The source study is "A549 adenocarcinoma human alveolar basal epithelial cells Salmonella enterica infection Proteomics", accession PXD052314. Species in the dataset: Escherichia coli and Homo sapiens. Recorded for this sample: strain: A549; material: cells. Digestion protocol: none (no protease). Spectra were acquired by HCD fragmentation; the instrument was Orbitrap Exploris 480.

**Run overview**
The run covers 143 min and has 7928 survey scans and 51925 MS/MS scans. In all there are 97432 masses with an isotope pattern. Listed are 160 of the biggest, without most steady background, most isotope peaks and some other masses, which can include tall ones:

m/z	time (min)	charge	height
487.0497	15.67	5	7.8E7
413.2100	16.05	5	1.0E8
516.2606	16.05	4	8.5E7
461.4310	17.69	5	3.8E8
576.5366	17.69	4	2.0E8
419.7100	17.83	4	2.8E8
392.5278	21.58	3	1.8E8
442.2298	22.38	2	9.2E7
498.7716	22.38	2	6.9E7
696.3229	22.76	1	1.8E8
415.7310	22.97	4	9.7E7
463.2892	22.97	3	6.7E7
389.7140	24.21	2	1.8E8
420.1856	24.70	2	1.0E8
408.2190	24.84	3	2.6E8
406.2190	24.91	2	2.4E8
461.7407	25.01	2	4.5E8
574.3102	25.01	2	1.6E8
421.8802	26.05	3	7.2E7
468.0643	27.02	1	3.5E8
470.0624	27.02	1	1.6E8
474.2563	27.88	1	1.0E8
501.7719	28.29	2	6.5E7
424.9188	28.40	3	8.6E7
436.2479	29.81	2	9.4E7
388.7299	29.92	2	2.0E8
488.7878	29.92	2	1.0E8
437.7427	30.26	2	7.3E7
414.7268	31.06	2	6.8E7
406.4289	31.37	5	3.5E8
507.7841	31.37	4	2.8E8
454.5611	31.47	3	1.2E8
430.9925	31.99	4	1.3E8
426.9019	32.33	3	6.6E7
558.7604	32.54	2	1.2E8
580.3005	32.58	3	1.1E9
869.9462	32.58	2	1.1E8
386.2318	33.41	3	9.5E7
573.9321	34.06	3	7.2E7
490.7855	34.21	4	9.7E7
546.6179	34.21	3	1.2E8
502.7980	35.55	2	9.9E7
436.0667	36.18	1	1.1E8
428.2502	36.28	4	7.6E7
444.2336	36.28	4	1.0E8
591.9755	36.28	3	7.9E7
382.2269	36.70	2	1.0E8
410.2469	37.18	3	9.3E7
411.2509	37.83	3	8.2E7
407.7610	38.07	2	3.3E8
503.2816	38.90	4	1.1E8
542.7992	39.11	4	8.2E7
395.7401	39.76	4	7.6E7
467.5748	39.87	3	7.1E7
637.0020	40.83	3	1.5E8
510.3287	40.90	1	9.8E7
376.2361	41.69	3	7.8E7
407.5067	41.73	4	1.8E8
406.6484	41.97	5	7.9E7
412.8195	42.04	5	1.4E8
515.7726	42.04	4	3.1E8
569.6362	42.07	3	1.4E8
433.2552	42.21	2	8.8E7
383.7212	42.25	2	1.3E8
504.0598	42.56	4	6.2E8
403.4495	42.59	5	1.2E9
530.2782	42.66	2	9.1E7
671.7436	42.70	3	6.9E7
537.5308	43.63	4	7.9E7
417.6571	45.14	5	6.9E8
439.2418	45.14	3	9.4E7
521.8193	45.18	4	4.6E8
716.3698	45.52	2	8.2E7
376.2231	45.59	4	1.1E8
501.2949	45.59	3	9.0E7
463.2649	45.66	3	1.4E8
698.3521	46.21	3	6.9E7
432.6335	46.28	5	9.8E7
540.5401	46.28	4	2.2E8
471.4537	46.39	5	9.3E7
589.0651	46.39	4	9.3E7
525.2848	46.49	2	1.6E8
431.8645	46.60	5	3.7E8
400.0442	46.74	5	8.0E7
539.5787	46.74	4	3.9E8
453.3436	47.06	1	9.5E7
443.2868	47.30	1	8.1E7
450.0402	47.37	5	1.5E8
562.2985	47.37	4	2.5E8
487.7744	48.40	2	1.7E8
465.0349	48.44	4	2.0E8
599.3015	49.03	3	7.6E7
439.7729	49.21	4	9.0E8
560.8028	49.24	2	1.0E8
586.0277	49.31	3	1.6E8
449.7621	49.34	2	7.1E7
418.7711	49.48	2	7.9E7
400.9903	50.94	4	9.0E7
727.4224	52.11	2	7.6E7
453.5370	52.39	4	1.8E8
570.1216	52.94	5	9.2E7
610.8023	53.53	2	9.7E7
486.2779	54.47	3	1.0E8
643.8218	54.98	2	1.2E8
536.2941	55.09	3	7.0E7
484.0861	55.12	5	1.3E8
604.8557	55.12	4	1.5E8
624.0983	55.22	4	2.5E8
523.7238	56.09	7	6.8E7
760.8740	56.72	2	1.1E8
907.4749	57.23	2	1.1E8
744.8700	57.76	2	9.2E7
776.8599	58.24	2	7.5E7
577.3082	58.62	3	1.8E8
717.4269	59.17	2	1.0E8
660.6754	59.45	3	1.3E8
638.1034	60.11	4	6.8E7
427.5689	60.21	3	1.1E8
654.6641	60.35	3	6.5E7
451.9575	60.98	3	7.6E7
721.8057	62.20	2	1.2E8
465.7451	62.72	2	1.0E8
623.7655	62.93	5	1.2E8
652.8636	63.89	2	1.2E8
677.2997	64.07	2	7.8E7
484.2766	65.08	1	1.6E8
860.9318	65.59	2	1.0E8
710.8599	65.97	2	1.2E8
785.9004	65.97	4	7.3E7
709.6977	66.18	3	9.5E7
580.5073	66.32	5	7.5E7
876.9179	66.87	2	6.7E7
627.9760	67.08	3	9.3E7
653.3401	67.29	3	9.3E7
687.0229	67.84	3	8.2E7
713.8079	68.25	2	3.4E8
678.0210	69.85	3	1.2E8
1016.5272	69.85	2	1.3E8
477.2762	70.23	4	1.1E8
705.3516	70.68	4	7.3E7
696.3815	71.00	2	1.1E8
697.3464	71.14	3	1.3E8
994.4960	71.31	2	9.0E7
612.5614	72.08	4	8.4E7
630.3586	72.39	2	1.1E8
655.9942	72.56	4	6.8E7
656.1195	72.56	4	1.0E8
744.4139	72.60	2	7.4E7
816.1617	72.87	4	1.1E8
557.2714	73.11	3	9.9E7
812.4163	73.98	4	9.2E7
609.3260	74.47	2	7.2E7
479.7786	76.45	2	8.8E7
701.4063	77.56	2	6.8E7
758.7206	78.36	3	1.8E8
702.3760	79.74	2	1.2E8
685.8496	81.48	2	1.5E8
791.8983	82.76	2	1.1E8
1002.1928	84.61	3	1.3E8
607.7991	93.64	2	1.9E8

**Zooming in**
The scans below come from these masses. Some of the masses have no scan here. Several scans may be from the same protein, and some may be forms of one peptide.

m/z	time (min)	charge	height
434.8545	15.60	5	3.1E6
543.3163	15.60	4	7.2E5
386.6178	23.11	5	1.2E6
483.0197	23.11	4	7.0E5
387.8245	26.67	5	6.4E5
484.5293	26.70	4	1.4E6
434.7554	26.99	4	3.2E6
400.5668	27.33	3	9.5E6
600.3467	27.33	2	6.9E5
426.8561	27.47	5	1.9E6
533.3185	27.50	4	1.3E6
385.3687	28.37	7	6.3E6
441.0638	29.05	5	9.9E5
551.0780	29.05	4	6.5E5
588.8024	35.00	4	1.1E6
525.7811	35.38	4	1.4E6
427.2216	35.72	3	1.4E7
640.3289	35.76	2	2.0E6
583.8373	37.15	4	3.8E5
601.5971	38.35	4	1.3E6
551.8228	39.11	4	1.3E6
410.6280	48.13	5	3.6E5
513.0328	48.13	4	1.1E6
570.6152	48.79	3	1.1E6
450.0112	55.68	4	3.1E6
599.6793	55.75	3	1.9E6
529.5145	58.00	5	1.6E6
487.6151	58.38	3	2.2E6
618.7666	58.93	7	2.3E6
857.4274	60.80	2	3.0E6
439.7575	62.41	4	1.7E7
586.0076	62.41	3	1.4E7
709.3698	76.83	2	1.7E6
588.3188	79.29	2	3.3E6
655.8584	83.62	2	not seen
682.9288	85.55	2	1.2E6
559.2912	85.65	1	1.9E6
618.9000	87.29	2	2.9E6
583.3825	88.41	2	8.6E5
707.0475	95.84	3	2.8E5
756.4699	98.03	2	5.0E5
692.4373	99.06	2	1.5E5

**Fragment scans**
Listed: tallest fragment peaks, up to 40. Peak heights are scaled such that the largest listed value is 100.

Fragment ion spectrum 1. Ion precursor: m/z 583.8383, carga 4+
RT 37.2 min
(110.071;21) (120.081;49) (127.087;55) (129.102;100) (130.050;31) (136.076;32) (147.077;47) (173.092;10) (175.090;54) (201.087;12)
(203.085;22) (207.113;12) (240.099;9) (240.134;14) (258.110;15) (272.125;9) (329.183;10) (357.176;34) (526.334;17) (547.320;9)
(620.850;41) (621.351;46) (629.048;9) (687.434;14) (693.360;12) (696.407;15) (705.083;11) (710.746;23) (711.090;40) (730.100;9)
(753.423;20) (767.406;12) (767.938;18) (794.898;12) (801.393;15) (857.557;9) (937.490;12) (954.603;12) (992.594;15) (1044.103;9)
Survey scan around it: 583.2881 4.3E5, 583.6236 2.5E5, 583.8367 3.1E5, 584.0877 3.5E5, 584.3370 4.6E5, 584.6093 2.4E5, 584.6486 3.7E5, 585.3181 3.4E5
Explained peaks:
  175.09 a2
  147.08 y1
  130.05 y1-NH3
  710.75 y20+++
  203.09 b2
  110.07 imm(H)
  696.41 b20+++
  547.32 b10++
  272.13 internal-AEA
  1044.10 b20++
Candidate sequences:
* AMAEALIKHKPSVKGRAQLGVQ (60%)

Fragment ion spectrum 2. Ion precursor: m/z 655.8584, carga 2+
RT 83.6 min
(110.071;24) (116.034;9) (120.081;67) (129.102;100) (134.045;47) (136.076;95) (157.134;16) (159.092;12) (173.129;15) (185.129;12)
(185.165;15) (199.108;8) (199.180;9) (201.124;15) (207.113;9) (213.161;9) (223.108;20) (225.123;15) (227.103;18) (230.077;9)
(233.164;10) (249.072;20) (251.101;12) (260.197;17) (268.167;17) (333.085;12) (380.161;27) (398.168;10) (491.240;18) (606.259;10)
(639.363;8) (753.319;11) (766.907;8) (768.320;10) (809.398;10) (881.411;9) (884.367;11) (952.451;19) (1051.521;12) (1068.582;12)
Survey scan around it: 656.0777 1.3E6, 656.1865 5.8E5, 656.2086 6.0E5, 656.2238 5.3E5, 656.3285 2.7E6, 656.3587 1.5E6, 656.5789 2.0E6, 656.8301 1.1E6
Explained peaks:
  110.07 imm(H)
  952.45 b8
  260.20 y2
  225.12 b2-H2O
  1051.52 b9
  159.09 imm(W)
  1068.58 y9
  768.32 b6
  881.41 b7
Candidate sequences:
* [Acetyl]-SLSDWHLAVKL (99%)

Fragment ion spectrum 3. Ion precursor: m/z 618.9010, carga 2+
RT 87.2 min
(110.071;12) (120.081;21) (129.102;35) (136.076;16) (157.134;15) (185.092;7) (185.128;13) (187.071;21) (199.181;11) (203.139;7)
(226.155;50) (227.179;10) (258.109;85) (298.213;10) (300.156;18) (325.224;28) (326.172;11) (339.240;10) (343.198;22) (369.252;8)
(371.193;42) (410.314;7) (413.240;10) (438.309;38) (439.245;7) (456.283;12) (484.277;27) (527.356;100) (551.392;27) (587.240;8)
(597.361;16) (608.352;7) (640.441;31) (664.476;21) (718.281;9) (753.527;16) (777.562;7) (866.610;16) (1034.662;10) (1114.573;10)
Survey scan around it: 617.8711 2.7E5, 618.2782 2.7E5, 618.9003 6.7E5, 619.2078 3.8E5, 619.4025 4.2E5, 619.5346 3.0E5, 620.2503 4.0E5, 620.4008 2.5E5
Explained peaks:
  527.36 y5
  258.11 b3
  226.16 internal-PK
  371.19 b4
  438.31 internal-IPKV
  640.44 y6
  325.22 internal-PKV
  484.28 b5
  343.20 a4
  187.07 b2
  300.16 internal-DAL
  597.36 b6
  866.61 y8
  753.53 y7
  185.13 y2-H2O
  456.28 a5
  1034.66 b10
  413.24 internal-DALL
  298.21 internal-ALL
  339.24 internal-IPK
  203.14 y2
Candidate sequences:
* ADALLIIPKVLA (99%)

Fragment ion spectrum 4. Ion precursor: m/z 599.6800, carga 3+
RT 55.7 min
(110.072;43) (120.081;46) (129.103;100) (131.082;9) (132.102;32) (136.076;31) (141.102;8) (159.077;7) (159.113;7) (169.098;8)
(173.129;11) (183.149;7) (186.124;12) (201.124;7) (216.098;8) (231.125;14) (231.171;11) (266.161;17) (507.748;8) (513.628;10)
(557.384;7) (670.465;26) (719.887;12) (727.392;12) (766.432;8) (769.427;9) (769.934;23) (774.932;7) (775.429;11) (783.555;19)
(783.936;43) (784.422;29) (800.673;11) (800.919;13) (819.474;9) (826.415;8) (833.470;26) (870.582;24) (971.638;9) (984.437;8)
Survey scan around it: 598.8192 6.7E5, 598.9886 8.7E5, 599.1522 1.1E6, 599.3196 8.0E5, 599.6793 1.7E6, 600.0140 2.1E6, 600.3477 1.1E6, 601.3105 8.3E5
Explained peaks:
  783.94 b14++
  110.07 imm(H)
  132.10 y1
  670.47 y6
  833.47 b15++
  870.58 y8
  783.56 y7
  266.16 b2
  727.39 b13++
  775.43 b14-NH3++
  231.17 y2
  173.13 internal-SL-CO
  971.64 y9
  766.43 y14++
  826.42 b7
  507.75 b9++
  774.93 b14-H2O++
  201.12 internal-SL
  557.38 y5
Candidate sequences:
* KHKSETDTSLIRGLVL (99%)

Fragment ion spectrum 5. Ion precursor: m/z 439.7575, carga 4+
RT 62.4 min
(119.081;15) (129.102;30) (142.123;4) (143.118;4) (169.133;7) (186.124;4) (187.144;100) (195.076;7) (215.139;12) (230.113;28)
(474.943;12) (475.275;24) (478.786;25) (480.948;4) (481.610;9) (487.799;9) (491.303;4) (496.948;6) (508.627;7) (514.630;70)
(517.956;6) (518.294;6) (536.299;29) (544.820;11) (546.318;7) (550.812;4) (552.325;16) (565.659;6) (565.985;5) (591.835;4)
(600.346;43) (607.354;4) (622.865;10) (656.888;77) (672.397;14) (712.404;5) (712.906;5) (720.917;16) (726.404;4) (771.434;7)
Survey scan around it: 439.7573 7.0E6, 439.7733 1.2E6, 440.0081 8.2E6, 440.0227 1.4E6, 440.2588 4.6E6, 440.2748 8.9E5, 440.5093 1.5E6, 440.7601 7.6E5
Explained peaks:
  187.14 a2
  656.89 y12++
  514.63 y14+++
  600.35 y11++
  536.30 y10++
  230.11 internal-TQ
  478.79 y9++
  720.92 y13++
  552.33 y15+++
  215.14 b2
  771.43 y14++
  712.91 y13-NH3++ isotope
  712.40 y13-NH3++
  480.95 y13+++
  591.84 y11-NH3++
Candidate sequences:
* TLTQIKDAVRDGLRAV (90%)

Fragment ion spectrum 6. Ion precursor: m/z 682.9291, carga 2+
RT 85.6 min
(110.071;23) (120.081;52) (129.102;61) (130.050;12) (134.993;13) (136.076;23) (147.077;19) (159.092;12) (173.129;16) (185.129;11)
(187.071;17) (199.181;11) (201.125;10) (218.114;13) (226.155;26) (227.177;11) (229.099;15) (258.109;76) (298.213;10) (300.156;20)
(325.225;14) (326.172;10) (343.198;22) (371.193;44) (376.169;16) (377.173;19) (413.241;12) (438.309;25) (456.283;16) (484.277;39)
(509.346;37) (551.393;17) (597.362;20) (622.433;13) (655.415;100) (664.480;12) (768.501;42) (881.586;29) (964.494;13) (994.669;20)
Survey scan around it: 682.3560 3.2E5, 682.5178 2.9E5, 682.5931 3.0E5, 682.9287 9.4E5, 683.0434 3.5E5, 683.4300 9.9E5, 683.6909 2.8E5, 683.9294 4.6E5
Compared with scan 3, the neutral mass is about 128.06 Da heavier. The peaks in common include that scan's b2, b3, b4, b5 and b6. Shifted by that mass: that scan's y5 to 655.42 (y6 here), y6 to 768.50 (y7 here), y7 to 881.59 (y8 here), y8 to 994.67 (y9 here).
Explained peaks:
  655.42 y6
  258.11 b3
  371.19 b4
  768.50 y7
  484.28 b5
  509.35 internal-PKVLA
  881.59 y8
  226.16 internal-PK
  438.31 internal-IPKV
  343.20 a4
  597.36 b6
  994.67 y9
  300.16 internal-DAL
  147.08 y1
  187.07 b2
  456.28 a5
  325.23 internal-PKV
  218.11 y2
  413.24 y4-NH3
  130.05 y1-NH3
  185.13 internal-AL
  227.18 internal-LL
  199.18 internal-LL-CO
  298.21 internal-ALL
Candidate sequences:
* ADALLIIPKVLAQ (99%)

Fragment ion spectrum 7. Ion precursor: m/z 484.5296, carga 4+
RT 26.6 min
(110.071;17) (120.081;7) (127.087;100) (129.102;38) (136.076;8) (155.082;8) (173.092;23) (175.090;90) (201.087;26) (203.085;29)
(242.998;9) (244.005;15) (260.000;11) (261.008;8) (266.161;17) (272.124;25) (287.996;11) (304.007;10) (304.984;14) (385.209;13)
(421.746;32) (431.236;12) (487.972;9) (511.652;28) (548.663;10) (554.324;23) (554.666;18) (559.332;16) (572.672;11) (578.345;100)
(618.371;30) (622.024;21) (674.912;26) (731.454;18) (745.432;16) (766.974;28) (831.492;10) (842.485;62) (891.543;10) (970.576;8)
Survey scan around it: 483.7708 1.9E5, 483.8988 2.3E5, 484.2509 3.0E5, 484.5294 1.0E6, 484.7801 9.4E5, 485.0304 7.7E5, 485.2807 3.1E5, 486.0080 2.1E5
Explained peaks:
  578.35 y16+++
  175.09 a2
  842.49 y8
  421.75 y8++
  618.37 y11++
  203.09 b2
  511.65 y14+++
  766.97 y14++
  201.09 y2-NH3
  674.91 y12++
  272.12 internal-AEA
  554.32 y10++
  622.02 y17+++
  554.67 y15+++
  731.45 y13++
  266.16 internal-KH
  110.07 imm(H)
  559.33 y5
  745.43 y7
  385.21 internal-AEAL
  431.24 y4
  831.49 y15++
  487.97 y13+++
  970.58 y9
Candidate sequences:
* AMAEALIKHKPSVKGRAQ (99%)

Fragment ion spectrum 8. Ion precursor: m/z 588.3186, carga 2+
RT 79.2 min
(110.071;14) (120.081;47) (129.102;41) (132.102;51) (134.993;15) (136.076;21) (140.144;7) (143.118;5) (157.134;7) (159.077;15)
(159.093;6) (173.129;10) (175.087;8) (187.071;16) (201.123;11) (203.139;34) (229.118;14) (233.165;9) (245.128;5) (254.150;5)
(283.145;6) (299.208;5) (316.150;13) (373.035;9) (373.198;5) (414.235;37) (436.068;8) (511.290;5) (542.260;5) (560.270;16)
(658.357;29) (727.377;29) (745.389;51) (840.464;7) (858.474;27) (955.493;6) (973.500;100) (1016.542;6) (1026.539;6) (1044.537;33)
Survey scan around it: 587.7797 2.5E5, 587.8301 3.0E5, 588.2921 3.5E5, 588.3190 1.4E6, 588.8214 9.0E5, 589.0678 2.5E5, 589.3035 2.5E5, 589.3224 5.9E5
Explained peaks:
  973.50 b9
  132.10 y1
  745.39 b7
  120.08 imm(F)
  414.24 b4
  203.14 y2
  1044.54 b10
  658.36 b6
  727.38 b7-H2O
  858.47 b8
  187.07 internal-DA
  560.27 internal-PFSLD
  159.08 internal-DA-CO
  229.12 internal-ID
  316.15 internal-SLD
  201.12 internal-SL
  173.13 internal-SL-CO
  840.46 b8-H2O
  955.49 b9-H2O
  1016.54 a10
  511.29 b5
  299.21 b3
  245.13 internal-PF
  373.20 b7++
Candidate sequences:
* KGIDPFSLDAL (99%)

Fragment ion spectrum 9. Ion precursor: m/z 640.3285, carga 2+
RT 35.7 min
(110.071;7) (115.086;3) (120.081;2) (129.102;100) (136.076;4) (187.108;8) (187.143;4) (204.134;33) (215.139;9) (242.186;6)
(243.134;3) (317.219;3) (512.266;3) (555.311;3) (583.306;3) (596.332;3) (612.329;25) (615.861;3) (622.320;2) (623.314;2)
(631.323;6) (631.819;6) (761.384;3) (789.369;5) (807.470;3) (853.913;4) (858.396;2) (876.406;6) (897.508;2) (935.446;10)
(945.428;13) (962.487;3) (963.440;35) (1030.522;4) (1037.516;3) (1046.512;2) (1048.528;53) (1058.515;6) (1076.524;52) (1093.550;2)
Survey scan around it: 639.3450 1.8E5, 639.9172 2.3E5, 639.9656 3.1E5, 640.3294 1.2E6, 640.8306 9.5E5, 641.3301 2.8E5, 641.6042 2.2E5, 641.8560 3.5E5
Explained peaks:
  1048.53 a10
  1076.52 b10
  963.44 b9
  204.13 y2
  945.43 b9-H2O
  935.45 a9
  215.14 a2
  187.11 y2-NH3
  876.41 b8
  1058.52 b10-H2O
  631.82 parent-NH3++
  631.32 parent-H2O++
  242.19 internal-LK
  789.37 b7
  512.27 b4-H2O
  583.31 b5-H2O
  1037.52 y10
  243.13 b2
  761.38 a7
  317.22 y3
  858.40 b8-H2O
  622.32 y6
Candidate sequences:
* EIMRAGMSSLKG (99%)

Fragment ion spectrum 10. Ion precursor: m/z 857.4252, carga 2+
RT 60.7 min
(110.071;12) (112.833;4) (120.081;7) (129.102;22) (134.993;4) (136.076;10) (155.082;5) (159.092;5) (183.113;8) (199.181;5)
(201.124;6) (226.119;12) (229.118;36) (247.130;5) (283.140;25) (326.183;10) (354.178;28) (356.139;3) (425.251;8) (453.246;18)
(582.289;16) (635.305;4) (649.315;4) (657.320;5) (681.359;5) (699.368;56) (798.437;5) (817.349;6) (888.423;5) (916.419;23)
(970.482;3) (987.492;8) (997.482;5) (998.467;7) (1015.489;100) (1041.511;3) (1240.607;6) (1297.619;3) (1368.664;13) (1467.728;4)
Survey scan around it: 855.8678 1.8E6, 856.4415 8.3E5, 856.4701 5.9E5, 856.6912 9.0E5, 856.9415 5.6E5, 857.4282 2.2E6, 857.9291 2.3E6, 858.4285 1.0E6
Explained peaks:
  1015.49 b10
  699.37 y8
  229.12 y2-H2O
  354.18 internal-PGAGA
  283.14 internal-PGAG
  916.42 b9
  453.25 internal-PGAGAV
  1368.66 b15
  226.12 b2-NH3
  987.49 a10
  998.47 b10-NH3
  817.35 b8
  1240.61 b13
  997.48 b10-H2O
  888.42 a9
  798.44 y9
  681.36 y8-H2O
  155.08 internal-PG
  657.32 b6
  247.13 y2
  649.32 b14++
  1467.73 b16
  1297.62 b14
Candidate sequences:
* KNAIDDGCVVPGAGAVEV (90%)

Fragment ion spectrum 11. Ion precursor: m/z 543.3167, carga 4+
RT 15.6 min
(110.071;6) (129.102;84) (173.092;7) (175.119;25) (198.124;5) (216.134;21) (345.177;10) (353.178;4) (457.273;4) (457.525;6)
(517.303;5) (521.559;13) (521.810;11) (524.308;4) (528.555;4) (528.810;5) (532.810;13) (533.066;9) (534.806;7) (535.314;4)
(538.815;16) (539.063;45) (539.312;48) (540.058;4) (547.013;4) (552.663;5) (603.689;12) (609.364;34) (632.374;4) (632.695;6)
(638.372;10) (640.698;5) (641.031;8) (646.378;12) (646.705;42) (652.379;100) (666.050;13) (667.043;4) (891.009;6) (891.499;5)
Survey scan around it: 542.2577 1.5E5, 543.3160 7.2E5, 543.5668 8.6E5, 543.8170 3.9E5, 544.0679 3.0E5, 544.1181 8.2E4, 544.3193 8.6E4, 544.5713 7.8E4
Explained peaks:
  652.38 y16+++
  539.31 parent-NH3++++ isotope
  539.06 parent-NH3++++
  609.36 y15+++
  175.12 y1
  216.13 b2
  538.82 parent-H2O++++
  521.56 y17++++
  666.05 b17+++
  521.81 y17++++ isotope
  345.18 b3
  173.09 b3++
  457.53 y15++++ isotope
  198.12 b2-H2O
  552.66 y13+++
  457.27 y15++++
  353.18 y5++
Candidate sequences:
* SKEGIVALRRAKRRNMER (90%)

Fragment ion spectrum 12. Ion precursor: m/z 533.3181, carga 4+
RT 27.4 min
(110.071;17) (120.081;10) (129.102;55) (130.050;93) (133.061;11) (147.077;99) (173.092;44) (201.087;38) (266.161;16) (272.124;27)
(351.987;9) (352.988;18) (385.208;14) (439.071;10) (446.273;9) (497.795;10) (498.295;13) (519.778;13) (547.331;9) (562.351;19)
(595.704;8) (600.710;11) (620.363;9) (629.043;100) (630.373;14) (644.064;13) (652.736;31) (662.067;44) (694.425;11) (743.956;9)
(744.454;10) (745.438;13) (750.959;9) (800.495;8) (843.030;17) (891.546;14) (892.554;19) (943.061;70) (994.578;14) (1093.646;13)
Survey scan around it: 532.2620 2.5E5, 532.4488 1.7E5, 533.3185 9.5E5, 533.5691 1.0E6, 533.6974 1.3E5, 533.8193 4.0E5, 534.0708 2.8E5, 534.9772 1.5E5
Explained peaks:
  629.04 b18+++
  147.08 y1
  130.05 y1-NH3
  943.06 b18++
  662.07 b19+++
  173.09 a2
  201.09 b2
  272.12 b3
  110.07 imm(H)
  266.16 internal-KH
  385.21 b4
  891.55 b8
  644.06 y18+++
  745.44 b7-H2O
  498.30 b5
  446.27 b8++
  620.36 y12++
Candidate sequences:
* AEALIKHKPSVKGRAQLGVQ (90%)

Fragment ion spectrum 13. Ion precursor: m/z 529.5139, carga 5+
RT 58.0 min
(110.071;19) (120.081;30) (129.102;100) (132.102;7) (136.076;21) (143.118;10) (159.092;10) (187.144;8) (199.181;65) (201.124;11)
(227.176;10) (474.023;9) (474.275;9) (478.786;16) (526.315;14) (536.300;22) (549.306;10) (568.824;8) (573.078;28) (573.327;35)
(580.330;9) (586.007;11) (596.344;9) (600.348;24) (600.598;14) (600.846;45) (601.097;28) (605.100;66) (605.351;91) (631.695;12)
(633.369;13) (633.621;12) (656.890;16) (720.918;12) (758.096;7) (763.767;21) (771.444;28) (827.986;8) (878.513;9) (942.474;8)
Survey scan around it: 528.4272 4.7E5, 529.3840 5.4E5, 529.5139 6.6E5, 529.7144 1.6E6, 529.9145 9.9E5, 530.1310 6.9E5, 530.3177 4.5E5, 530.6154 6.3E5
Relative to scan 5, this peptide measures about 887.53 Da heavier. The peaks in common include scan 5's y9++, y10++, y11++, y12++, y13++ and y14++.
Explained peaks:
  199.18 a2
  771.44 y14++
  600.35 y11++
  536.30 y10++
  763.77 y21+++
  110.07 imm(H)
  656.89 y12++
  478.79 y9++
  631.70 y17+++
  720.92 y13++
  586.01 y16+++
  227.18 b2
  878.51 y16++
  827.99 y15++
Candidate sequences:
* LIKGPNKHTLTQIKDAVRDGLRAV (90%)

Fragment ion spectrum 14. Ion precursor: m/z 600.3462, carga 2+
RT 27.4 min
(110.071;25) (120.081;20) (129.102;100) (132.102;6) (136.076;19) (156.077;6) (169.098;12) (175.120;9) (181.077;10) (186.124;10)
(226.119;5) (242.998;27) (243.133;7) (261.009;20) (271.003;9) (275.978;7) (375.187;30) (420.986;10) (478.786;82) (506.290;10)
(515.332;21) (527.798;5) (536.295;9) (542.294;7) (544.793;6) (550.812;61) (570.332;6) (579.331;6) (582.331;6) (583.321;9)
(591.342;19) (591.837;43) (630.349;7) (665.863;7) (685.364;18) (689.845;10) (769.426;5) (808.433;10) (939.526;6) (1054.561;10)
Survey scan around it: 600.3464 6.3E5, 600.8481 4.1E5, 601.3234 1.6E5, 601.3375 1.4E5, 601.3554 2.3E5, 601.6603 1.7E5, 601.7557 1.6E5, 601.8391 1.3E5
Explained peaks:
  478.79 y9++
  591.84 parent-NH3++
  515.33 y5
  591.34 parent-H2O++
  685.36 b6
  506.29 b9++
  1054.56 y10-NH3
  536.30 y10++
  630.35 y6
  570.33 b5
  939.53 y9-NH3
  226.12 b2-H2O
  769.43 y7-NH3
Candidate sequences:
* KDAVRDGLRAV (99%)

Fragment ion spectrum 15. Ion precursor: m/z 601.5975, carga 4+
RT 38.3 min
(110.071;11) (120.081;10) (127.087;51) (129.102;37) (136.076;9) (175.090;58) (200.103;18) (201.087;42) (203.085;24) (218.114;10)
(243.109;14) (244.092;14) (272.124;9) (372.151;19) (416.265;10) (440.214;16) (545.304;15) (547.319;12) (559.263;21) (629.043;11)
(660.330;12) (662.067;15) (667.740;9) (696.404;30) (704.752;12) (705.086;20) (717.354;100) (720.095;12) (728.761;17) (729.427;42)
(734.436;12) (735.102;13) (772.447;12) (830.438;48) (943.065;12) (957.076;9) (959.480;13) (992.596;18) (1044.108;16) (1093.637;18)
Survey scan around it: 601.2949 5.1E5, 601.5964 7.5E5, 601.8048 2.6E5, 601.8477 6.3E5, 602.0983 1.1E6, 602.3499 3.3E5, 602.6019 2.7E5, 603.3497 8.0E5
Against scan 7, this peptide measures about 468.27 Da heavier. The peaks in common include scan 7's b2. Moved by the same mass, divided by the ion's charge: scan 7's y14+++ to 667.74 (y19+++ here), y16+++ to 734.44 (y21+++ here).
Explained peaks:
  175.09 a2
  201.09 y2-NH3
  729.43 b21+++
  696.40 b20+++
  203.09 b2
  200.10 y2-H2O
  1093.64 b10
  992.60 y19-NH3++
  1044.11 b20++
  547.32 b10++
  772.45 b15-H2O++
  734.44 y21+++
  110.07 imm(H)
  218.11 y2
  667.74 y19+++
  957.08 y18-NH3++
  272.12 internal-AEA
Candidate sequences:
* AMAEALIKHKPSVKGRAQLGVQA (60%)

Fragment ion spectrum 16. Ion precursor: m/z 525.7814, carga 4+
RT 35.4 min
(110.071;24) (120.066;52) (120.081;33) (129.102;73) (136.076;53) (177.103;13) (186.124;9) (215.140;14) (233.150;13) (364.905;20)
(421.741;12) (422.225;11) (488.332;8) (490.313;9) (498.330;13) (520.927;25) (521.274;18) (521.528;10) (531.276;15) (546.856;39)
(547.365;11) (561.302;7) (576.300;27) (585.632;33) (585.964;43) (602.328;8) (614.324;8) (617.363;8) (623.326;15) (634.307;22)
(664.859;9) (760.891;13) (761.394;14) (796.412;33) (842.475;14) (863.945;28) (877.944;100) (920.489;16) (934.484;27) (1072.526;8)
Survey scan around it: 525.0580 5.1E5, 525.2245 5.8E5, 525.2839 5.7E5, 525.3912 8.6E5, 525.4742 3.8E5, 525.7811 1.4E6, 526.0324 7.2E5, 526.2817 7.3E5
Explained peaks:
  877.94 b15++
  136.08 imm(Y)
  120.07 y1
  585.96 b15+++ isotope
  796.41 b14++
  585.63 b15+++
  934.48 b16++
  110.07 imm(H)
  634.31 b6
  521.27 parent-H2O++++
  531.28 b14+++
  623.33 b16+++
  215.14 y2-H2O
  761.39 b13++ isotope
  760.89 b13++
  233.15 y2
  422.23 b4
  521.53 parent-NH3++++
Candidate sequences:
* GARHPDMKKRVEDAYILT (90%)

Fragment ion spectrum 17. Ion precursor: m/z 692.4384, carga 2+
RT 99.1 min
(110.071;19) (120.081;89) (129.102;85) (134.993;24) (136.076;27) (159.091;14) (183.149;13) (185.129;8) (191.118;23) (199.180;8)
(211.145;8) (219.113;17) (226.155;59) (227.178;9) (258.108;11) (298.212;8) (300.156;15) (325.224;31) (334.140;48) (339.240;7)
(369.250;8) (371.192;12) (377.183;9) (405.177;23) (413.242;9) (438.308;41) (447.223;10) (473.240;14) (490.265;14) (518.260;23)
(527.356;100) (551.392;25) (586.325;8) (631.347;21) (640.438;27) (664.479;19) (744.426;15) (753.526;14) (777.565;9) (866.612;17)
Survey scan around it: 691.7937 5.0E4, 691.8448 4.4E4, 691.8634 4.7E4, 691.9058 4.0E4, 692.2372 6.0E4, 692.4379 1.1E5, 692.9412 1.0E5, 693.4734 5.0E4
Relative to scan 3, this peptide measures about 147.07 Da heavier. Shared peaks include that scan's y5, y6, y7 and y8. Moved by the same mass: scan 3's b2 to 334.14 (b3 here), b3 to 405.18 (b4 here), b4 to 518.26 (b5 here), b5 to 631.35 (b6 here), b6 to 744.43 (b7 here).
Explained peaks:
  527.36 y5
  120.08 imm(F)
  226.16 internal-PK
  334.14 b3
  438.31 internal-IPKV
  325.22 internal-PKV
  640.44 y6
  191.12 a2
  405.18 b4
  518.26 b5
  631.35 b6
  866.61 y8
  219.11 b2
  300.16 internal-DAL
  744.43 b7
  490.27 a5
  753.53 y7
  183.15 internal-IP-CO
  371.19 internal-ADAL
  258.11 internal-ADA
  413.24 internal-DALL
  377.18 a4
  211.15 internal-IP
  185.13 y2-H2O
  298.21 internal-ALL
  339.24 internal-IPK
Candidate sequences:
* FADALLIIPKVLA (90%)

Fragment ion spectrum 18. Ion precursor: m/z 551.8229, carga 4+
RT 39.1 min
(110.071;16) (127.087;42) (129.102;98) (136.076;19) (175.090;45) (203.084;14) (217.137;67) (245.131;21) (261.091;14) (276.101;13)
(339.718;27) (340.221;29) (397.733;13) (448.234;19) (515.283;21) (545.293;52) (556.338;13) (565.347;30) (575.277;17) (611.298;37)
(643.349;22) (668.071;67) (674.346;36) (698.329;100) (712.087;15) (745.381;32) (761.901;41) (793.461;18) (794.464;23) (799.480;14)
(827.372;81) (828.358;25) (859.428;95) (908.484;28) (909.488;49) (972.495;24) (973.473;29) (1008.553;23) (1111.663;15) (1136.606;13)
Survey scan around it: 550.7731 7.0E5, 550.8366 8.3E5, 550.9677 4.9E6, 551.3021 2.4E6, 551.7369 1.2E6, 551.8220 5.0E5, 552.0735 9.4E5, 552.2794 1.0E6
Compared with scan 7, the neutral mass is about 269.17 Da heavier. The peaks in common include scan 7's b2. Moved by the same mass, divided by the ion's charge: that scan's y8 to 1111.66 (y11 here), y8++ to 556.34 (y11++ here), y16+++ to 668.07 (y19+++ here).
Explained peaks:
  668.07 y19+++
  175.09 a2
  110.07 imm(H)
  1111.66 y11
  203.08 b2
  556.34 y11++
Candidate sequences:
* AMAEALIKHKPSVKGRAQLGV (60%)
Apparently also in the isolation window: MLNAVDRDAV (2+), giving b2 245.13, y5 575.28, y6 674.35, y7 745.38, y8 859.43

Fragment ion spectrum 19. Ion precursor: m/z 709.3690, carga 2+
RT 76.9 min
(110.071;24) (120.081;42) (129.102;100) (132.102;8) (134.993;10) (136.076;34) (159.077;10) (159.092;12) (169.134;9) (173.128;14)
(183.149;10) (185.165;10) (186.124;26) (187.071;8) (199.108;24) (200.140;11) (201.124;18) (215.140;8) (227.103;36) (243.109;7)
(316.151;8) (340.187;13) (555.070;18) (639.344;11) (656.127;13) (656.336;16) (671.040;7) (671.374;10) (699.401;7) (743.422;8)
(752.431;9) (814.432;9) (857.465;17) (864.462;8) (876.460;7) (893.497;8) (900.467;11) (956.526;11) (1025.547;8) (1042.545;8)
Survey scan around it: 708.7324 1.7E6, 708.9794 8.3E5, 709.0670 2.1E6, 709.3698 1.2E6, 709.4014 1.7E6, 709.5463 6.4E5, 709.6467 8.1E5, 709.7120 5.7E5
Relative to scan 8, the neutral mass is about 242.10 Da heavier. The peaks in common include scan 8's y1. Shifted by that mass: that scan's b4 to 656.34 (b6 here), b6 to 900.47 (b8 here).
Explained peaks:
  120.08 imm(F)
  656.34 b6
  900.47 b8
  132.10 y1
  243.11 b2
Candidate sequences:
* NQKGIDPFSLDAL (90%)

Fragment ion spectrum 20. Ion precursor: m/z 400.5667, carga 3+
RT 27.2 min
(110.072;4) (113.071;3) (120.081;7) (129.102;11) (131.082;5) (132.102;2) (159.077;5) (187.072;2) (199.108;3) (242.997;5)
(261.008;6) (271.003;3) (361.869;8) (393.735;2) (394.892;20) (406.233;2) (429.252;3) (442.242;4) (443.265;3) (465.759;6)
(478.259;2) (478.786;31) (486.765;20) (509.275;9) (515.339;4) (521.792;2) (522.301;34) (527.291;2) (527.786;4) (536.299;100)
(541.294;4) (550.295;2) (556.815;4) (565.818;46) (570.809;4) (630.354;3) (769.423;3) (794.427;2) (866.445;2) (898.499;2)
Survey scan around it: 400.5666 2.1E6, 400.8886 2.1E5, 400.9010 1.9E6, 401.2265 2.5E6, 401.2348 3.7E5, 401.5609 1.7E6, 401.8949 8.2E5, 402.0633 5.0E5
Same neutral mass as scan 14, in a different charge state and at about the same time. Recurring here: scan 14's y5, y6, y9++ and y10++.
Explained peaks:
  536.30 y10++
  478.79 y9++
  394.89 parent-NH3+++
  159.08 internal-DA-CO
  442.24 internal-DAVR
  527.79 y10-NH3++
  515.34 y5
  630.35 y6
  769.42 y7-NH3
  443.27 y8++
  199.11 b4-NH3++
  393.74 y7++
  187.07 internal-DA
  527.29 y10-H2O++
Candidate sequences:
* KDAVRDGLRAV (99%)

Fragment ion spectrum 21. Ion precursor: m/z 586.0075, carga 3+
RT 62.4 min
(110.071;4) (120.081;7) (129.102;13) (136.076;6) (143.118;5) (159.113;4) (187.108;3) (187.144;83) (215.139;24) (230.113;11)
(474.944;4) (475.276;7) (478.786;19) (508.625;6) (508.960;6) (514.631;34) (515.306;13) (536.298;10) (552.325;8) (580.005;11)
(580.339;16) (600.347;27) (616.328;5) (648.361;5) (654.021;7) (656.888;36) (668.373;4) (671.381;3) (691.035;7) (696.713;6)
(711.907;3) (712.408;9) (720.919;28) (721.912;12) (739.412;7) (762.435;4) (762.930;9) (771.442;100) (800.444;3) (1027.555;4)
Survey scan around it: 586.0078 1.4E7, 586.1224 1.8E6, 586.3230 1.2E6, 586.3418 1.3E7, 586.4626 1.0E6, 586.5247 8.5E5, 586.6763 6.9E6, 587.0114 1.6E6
Same neutral mass as scan 5, in a different charge state and at about the same time. The peaks in common include that scan's y9++, y10++, y11++, y12++, y13++, y14++, y14+++ and y15+++.
Explained peaks:
  771.44 y14++
  187.14 a2
  656.89 y12++
  514.63 y14+++
  720.92 y13++
  600.35 y11++
  215.14 b2
  478.79 y9++
  580.34 parent-H2O+++ isotope
  580.01 parent-H2O+++
  230.11 internal-TQ
  536.30 y10++
  762.93 y14-NH3++
  712.41 y13-NH3++
  552.33 y15+++
  762.44 y14-H2O++
  711.91 y13-H2O++
  800.44 b7
Candidate sequences:
* TLTQIKDAVRDGLRAV (90%)

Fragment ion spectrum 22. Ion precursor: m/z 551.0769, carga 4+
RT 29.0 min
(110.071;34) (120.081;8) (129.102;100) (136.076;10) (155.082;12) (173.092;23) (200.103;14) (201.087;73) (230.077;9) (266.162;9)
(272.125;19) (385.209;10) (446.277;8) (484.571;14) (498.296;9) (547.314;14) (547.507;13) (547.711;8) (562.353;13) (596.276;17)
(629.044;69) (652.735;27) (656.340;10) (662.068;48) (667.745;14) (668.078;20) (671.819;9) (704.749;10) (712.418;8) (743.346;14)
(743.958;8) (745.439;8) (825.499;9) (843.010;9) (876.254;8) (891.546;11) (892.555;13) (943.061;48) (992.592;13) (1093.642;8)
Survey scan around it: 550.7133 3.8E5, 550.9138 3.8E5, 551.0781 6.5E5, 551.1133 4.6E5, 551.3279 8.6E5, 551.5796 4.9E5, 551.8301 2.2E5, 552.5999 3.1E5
Compared with scan 12, the neutral mass is about 71.04 Da heavier. Shared peaks include scan 12's b3, b4, b5, b8, b8++, b18++, b18+++ and b19+++. Moved by the same mass, divided by the ion's charge: scan 12's y18+++ to 667.75 (y19+++ here).
Explained peaks:
  201.09 b2
  629.04 b18+++
  662.07 b19+++
  943.06 b18++
  110.07 imm(H)
  173.09 a2
  668.08 y19+++ isotope
  272.13 b3
  200.10 y2-H2O
  667.75 y19+++
  992.59 b19++
  891.55 b8
  704.75 b20+++
  385.21 b4
  266.16 internal-KH
  498.30 b5
  446.28 b8++
  745.44 b7-H2O
Candidate sequences:
* AEALIKHKPSVKGRAQLGVQA (90%)

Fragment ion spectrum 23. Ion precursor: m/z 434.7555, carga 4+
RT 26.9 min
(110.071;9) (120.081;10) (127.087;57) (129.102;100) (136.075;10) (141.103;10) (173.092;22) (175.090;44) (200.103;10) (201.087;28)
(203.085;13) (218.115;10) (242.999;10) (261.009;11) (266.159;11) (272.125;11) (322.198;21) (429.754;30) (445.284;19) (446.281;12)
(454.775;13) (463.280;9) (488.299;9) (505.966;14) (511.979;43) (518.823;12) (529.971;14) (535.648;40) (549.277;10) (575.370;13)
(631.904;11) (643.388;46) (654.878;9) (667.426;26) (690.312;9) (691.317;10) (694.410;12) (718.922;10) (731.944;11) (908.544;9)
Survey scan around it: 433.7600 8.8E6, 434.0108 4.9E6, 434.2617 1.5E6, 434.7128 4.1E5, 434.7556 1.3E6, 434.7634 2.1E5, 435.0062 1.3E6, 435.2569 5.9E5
Relative to scan 7, this peptide measures about 199.10 Da lighter. The peaks in common include scan 7's b2. Shifted by that mass, divided by the ion's charge: scan 7's y8 to 643.39 (y6 here), y8++ to 322.20 (y6++ here), y10++ to 454.78 (y8++ here), y11++ to 518.82 (y9++ here), y12++ to 575.37 (y10++ here).
Explained peaks:
  643.39 y6
  175.09 a2
  511.98 y14+++
  667.43 y12++
  322.20 y6++
  445.28 y12+++
  203.09 b2
  454.78 y8++
  575.37 y10++
  518.82 y9++
  272.13 internal-AEA
  631.90 y11++
  731.94 y13++
  110.07 imm(H)
  908.54 y8
  488.30 y13+++
Candidate sequences:
* AMAEALIKHKPSVKGR (99%)

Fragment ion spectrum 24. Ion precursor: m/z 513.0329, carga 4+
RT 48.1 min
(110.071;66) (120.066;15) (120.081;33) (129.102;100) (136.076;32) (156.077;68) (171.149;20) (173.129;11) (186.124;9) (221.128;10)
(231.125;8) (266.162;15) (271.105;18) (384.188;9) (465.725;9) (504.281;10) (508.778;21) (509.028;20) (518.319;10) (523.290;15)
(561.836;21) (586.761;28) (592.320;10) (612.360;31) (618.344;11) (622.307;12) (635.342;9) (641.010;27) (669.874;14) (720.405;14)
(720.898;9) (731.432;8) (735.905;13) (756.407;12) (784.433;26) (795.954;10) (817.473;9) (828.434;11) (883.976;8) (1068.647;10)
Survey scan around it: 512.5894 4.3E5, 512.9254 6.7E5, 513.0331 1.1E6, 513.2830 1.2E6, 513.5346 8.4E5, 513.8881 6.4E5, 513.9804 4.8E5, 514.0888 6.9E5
Explained peaks:
  156.08 y1
  110.07 imm(H)
  612.36 y11++
  641.01 y17+++
  561.84 y10++
  508.78 parent-NH3++++
  509.03 parent-NH3++++ isotope
  271.11 y2
  266.16 b2
  669.87 y12++
  828.43 y15++
  592.32 b5-H2O
  518.32 y9++
  384.19 y3
  883.98 y16-NH3++
Candidate sequences:
* KHKSETDTSLIRGLVLDH (99%)

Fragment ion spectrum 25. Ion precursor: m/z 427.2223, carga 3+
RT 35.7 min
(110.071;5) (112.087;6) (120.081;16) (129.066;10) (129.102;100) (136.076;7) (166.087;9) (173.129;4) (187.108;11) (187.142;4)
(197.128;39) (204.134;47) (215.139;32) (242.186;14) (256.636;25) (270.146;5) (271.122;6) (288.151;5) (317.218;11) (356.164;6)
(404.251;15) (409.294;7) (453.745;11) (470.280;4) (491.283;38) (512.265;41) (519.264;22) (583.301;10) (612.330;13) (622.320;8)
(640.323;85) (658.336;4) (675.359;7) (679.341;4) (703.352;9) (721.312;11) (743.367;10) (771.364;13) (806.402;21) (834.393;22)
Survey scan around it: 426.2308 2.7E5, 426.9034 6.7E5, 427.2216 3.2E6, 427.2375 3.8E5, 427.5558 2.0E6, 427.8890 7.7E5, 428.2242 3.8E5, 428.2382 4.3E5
The same neutral mass as scan 9, at another charge and at about the same time. The peaks in common include scan 9's y2, y3 and y6.
Explained peaks:
  640.32 b6-H2O
  204.13 y2
  512.27 b4-H2O
  491.28 y5
  215.14 a2
  256.64 b4-H2O++
  519.26 y10++
  404.25 y4
  242.19 internal-LK
  771.36 b7-H2O
  453.75 y9++
  317.22 y3
  187.11 y2-NH3
  583.30 b5-H2O
  129.07 internal-AG
  622.32 y6
  112.09 imm(R-NH3)
  356.16 b3-H2O
  288.15 internal-MR
  679.34 y7
  658.34 b6
Candidate sequences:
* EIMRAGMSSLKG (99%)

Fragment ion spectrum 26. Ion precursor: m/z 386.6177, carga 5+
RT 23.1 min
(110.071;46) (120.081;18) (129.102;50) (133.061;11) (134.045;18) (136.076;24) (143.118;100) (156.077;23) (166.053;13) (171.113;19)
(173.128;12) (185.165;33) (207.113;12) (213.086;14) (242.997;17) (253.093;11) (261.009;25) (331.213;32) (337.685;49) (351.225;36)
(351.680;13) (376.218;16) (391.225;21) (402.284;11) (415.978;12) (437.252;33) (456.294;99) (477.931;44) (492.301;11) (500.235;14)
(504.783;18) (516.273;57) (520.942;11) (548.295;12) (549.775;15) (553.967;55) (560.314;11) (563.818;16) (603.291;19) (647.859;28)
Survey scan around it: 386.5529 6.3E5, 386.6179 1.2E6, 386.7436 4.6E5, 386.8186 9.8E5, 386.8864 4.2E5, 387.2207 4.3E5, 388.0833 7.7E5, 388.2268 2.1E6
Explained peaks:
  143.12 a2
  516.27 y13+++
  553.97 y14+++
  337.69 b7-H2O++
  110.07 imm(H)
  477.93 y12+++
  437.25 y7++
  331.21 y5++
  647.86 y11++
  171.11 b2
  213.09 internal-PD
  253.09 internal-DH
  402.28 y3
Candidate sequences:
* GLVLDHGARHPDMKKRV (98%)

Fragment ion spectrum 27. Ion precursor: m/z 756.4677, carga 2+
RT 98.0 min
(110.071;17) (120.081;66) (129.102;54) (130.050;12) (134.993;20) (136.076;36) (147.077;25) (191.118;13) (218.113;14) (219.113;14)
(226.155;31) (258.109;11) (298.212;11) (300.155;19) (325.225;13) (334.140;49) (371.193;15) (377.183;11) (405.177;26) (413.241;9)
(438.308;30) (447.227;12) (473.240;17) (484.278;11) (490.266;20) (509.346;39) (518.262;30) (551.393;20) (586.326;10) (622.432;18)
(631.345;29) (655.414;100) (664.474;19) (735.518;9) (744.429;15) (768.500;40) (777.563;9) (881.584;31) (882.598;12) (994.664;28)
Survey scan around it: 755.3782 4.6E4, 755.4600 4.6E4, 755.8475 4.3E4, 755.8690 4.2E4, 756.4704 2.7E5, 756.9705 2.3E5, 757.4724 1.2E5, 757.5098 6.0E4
Relative to scan 17, the neutral mass is about 128.06 Da heavier. The peaks in common include scan 17's b2, b3, b4, b5, b6 and b7. Shifted by that mass: scan 17's y5 to 655.41 (y6 here), y6 to 768.50 (y7 here), y7 to 881.58 (y8 here), y8 to 994.66 (y9 here).
Explained peaks:
  655.41 y6
  120.08 imm(F)
  334.14 b3
  768.50 y7
  509.35 internal-PKVLA
  226.16 internal-PK
  881.58 y8
  518.26 b5
  438.31 internal-IPKV
  631.35 b6
  994.66 y9
  405.18 b4
  147.08 y1
  490.27 a5
  300.16 internal-DAL
  744.43 b7
  371.19 internal-ADAL
  219.11 b2
  218.11 y2
  191.12 a2
  325.23 internal-PKV
  130.05 y1-NH3
  258.11 internal-ADA
  377.18 a4
  298.21 internal-ALL
  413.24 y4-NH3
Candidate sequences:
* FADALLIIPKVLAQ (90%)

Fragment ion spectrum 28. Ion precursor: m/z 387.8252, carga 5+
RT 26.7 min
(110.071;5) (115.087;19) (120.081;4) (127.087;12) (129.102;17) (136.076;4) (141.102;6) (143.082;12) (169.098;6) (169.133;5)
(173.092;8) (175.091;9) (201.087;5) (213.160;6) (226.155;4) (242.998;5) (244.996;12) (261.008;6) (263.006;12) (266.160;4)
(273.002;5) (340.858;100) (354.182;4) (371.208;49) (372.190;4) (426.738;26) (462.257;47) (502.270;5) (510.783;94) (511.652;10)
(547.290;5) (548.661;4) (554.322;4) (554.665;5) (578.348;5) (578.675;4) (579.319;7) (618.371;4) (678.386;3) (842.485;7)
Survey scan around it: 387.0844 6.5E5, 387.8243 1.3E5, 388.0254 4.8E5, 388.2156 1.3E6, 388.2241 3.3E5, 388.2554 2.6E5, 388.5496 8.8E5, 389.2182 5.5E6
Same neutral mass as scan 7, at another charge and at about the same time. Shared peaks include that scan's y8, y10++, y11++, y14+++, y15+++ and y16+++.
Explained peaks:
  511.65 y14+++
  175.09 a2
  842.49 y8
  110.07 imm(H)
  578.35 y16+++
  201.09 y2-NH3
  554.67 y15+++
  554.32 y10++
  618.37 y11++
Candidate sequences:
* AMAEALIKHKPSVKGRAQ (90%)

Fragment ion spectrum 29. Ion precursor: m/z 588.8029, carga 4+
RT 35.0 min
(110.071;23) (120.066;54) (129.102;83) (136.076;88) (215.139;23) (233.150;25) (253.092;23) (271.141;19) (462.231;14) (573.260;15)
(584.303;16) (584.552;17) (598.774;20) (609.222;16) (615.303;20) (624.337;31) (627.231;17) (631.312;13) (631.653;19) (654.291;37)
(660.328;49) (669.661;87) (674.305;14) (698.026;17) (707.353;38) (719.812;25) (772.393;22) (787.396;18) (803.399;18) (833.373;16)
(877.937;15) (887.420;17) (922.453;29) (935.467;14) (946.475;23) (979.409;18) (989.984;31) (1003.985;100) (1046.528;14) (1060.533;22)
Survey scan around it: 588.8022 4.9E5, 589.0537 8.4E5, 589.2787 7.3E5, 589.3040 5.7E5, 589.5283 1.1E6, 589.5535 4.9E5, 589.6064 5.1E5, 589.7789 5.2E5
Against scan 16, this peptide measures about 252.09 Da heavier. Recurring here: that scan's y1 and y2. Shifted by that mass, divided by the ion's charge: that scan's b4 to 674.31 (b6 here), b14++ to 922.45 (b16++ here), b14+++ to 615.30 (b16+++ here), b15++ to 1003.99 (b17++ here), b15+++ to 669.66 (b17+++ here).
Explained peaks:
  1003.99 b17++
  136.08 imm(Y)
  669.66 b17+++
  120.07 y1
  707.35 b18+++
  922.45 b16++
  233.15 y2
  215.14 y2-H2O
  253.09 b2
  110.07 imm(H)
  1060.53 b18++
  615.30 b16+++
  584.55 parent-NH3++++
  584.30 parent-H2O++++
  573.26 b10++
  877.94 b15-H2O++
  674.31 b6
Candidate sequences:
* DHGARHPDMKKRVEDAYILT (90%)

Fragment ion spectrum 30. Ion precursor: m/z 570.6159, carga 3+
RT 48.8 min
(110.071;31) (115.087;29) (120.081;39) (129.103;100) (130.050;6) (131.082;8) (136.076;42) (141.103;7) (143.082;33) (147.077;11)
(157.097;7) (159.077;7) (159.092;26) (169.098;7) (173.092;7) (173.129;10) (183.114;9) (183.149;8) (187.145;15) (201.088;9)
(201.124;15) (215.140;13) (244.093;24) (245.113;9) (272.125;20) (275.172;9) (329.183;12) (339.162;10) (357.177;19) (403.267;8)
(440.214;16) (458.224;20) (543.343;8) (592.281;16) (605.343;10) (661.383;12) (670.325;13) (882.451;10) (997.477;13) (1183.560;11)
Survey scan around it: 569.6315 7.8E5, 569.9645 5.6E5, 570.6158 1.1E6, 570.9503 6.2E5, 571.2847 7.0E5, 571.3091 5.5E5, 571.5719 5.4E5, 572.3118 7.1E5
Explained peaks:
  136.08 imm(Y)
  143.08 b2
  115.09 a2
  159.09 imm(W)
  272.13 b3
  357.18 internal-AEVG
  592.28 y9++
  997.48 y8
  670.33 y11++
  1183.56 y9
  147.08 y1
  882.45 y7
  605.34 y5
  275.17 y2
  403.27 y3
  130.05 y1-NH3
Candidate sequences:
* AAEVGVWDNYCVKKQ (99%)

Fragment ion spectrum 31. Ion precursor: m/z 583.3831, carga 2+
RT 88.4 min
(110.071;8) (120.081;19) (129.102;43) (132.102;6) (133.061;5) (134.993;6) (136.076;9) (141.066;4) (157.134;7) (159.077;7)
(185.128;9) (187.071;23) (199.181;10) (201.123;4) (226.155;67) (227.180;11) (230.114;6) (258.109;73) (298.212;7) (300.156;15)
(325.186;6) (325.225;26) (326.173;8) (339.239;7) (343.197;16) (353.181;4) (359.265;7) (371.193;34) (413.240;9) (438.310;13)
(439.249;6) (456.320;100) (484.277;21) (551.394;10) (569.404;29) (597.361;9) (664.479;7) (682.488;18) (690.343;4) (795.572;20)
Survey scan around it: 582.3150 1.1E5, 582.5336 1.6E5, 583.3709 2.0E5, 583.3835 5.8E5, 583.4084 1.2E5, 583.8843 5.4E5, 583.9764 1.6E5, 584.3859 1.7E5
Against scan 3, this peptide measures about 71.04 Da lighter. Recurring here: scan 3's b2, b3, b4, b5 and b6. Shifted by that mass: that scan's y2 to 132.10 (y1 here), y5 to 456.32 (y4 here), y6 to 569.40 (y5 here), y7 to 682.49 (y6 here), y8 to 795.57 (y7 here).
Explained peaks:
  456.32 y4
  258.11 b3
  226.16 internal-PK
  371.19 b4
  569.40 y5
  325.23 internal-PKV
  187.07 b2
  484.28 b5
  795.57 y7
  682.49 y6
  343.20 a4
  300.16 internal-DAL
  438.31 y4-H2O
  597.36 b6
  413.24 internal-DALL
  185.13 internal-AL
  359.27 y3
  339.24 internal-IPK
  298.21 internal-ALL
  159.08 a2
  157.13 internal-AL-CO
  230.11 a3
  132.10 y1
  353.18 b4-H2O
Candidate sequences:
* ADALLIIPKVL (99%)

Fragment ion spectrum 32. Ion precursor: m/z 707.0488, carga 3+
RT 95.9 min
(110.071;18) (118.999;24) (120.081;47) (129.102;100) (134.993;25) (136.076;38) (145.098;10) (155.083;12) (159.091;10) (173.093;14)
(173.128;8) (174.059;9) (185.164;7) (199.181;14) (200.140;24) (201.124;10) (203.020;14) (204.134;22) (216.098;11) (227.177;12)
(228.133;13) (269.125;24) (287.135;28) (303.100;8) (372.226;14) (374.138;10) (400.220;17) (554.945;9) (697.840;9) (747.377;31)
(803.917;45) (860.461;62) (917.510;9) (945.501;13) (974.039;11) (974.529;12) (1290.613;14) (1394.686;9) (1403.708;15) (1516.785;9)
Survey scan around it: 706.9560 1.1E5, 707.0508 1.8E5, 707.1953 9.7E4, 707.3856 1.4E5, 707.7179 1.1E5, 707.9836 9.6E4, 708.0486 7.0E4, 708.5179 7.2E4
Explained peaks:
  860.46 y16++
  803.92 y15++
  747.38 y14++
  287.14 b3
  269.13 b3-H2O
  204.13 y2
  400.22 b4
  372.23 a4
  173.09 b2
  155.08 b2-H2O
  145.10 a2
  1394.69 y13
  697.84 y13++
Candidate sequences:
* ATNILLVDEIMRAGMSSLKG (90%)

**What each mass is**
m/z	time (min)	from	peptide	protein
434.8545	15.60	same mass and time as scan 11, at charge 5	SKEGIVALRRAKRRNMER	CCT6A
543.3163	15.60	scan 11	SKEGIVALRRAKRRNMER	CCT6A
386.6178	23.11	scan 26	GLVLDHGARHPDMKKRV	CCT6A (or a close relative)
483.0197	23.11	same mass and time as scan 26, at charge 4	GLVLDHGARHPDMKKRV	CCT6A (or a close relative)
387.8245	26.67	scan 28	AMAEALIKHKPSVKGRAQ	CCT6A
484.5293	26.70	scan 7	AMAEALIKHKPSVKGRAQ	CCT6A
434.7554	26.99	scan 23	AMAEALIKHKPSVKGR	CCT6A
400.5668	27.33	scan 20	KDAVRDGLRAV	CCT6A
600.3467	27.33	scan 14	KDAVRDGLRAV	CCT6A
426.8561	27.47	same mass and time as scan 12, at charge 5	AEALIKHKPSVKGRAQLGVQ	CCT6A
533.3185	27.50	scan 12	AEALIKHKPSVKGRAQLGVQ	CCT6A
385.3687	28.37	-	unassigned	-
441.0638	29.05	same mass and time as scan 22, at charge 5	AEALIKHKPSVKGRAQLGVQA	CCT6A
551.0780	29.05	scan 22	AEALIKHKPSVKGRAQLGVQA	CCT6A
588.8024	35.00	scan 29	DHGARHPDMKKRVEDAYILT	CCT6A
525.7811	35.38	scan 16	GARHPDMKKRVEDAYILT	CCT6A
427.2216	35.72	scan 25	EIMRAGMSSLKG	CCT6A
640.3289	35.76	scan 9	EIMRAGMSSLKG	CCT6A
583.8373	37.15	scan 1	AMAEALIKHKPSVKGRAQLGVQ (uncertain)	CCT6A, if the peptide is right
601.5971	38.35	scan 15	AMAEALIKHKPSVKGRAQLGVQA (uncertain)	CCT6A, if the peptide is right
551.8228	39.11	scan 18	AMAEALIKHKPSVKGRAQLGV (uncertain)	CCT6A, if the peptide is right
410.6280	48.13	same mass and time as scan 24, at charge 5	KHKSETDTSLIRGLVLDH	CCT6A
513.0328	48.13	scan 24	KHKSETDTSLIRGLVLDH	CCT6A
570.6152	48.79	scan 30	AAEVGVWDNYCVKKQ	CCT6A
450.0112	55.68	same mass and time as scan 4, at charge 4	KHKSETDTSLIRGLVL	CCT6A
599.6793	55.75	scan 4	KHKSETDTSLIRGLVL	CCT6A
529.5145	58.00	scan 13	LIKGPNKHTLTQIKDAVRDGLRAV	CCT6A
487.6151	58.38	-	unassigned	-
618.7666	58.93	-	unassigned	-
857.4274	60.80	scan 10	KNAIDDGCVVPGAGAVEV	CCT6A
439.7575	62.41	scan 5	TLTQIKDAVRDGLRAV	CCT6A
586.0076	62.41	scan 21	TLTQIKDAVRDGLRAV	CCT6A
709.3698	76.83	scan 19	NQKGIDPFSLDAL	CCT6A
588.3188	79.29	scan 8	KGIDPFSLDAL	CCT6A
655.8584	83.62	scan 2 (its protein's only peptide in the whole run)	[Acetyl]-SLSDWHLAVKL	UBL7 (rests on one peptide)
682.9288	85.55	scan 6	ADALLIIPKVLAQ	CCT6A (or a close relative)
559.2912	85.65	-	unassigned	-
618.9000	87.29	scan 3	ADALLIIPKVLA	CCT6A (or a close relative)
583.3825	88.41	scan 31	ADALLIIPKVL	CCT6A (or a close relative)
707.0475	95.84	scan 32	ATNILLVDEIMRAGMSSLKG	CCT6A
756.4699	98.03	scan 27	FADALLIIPKVLAQ	CCT6A (or a close relative)
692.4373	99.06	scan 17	FADALLIIPKVLA	CCT6A (or a close relative)

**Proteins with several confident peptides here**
- Scans 3, 4, 5, 6, 7, 8, 9, 10, 11, 12, 13, 14, 16, 17, 19, 20, 21, 22, 23, 24, 25, 26, 27, 28, 29, 30, 31 and 32: 24 peptides of T-complex protein 1 subunit zeta (CCT6A, P40227). These scans cover residues 197-232, 293-323, 375-453, 489-503 and 512-531 of its 531 residues. 6 of the peptides could also come from a close relative. Scans 1, 15 and 18 may belong here too.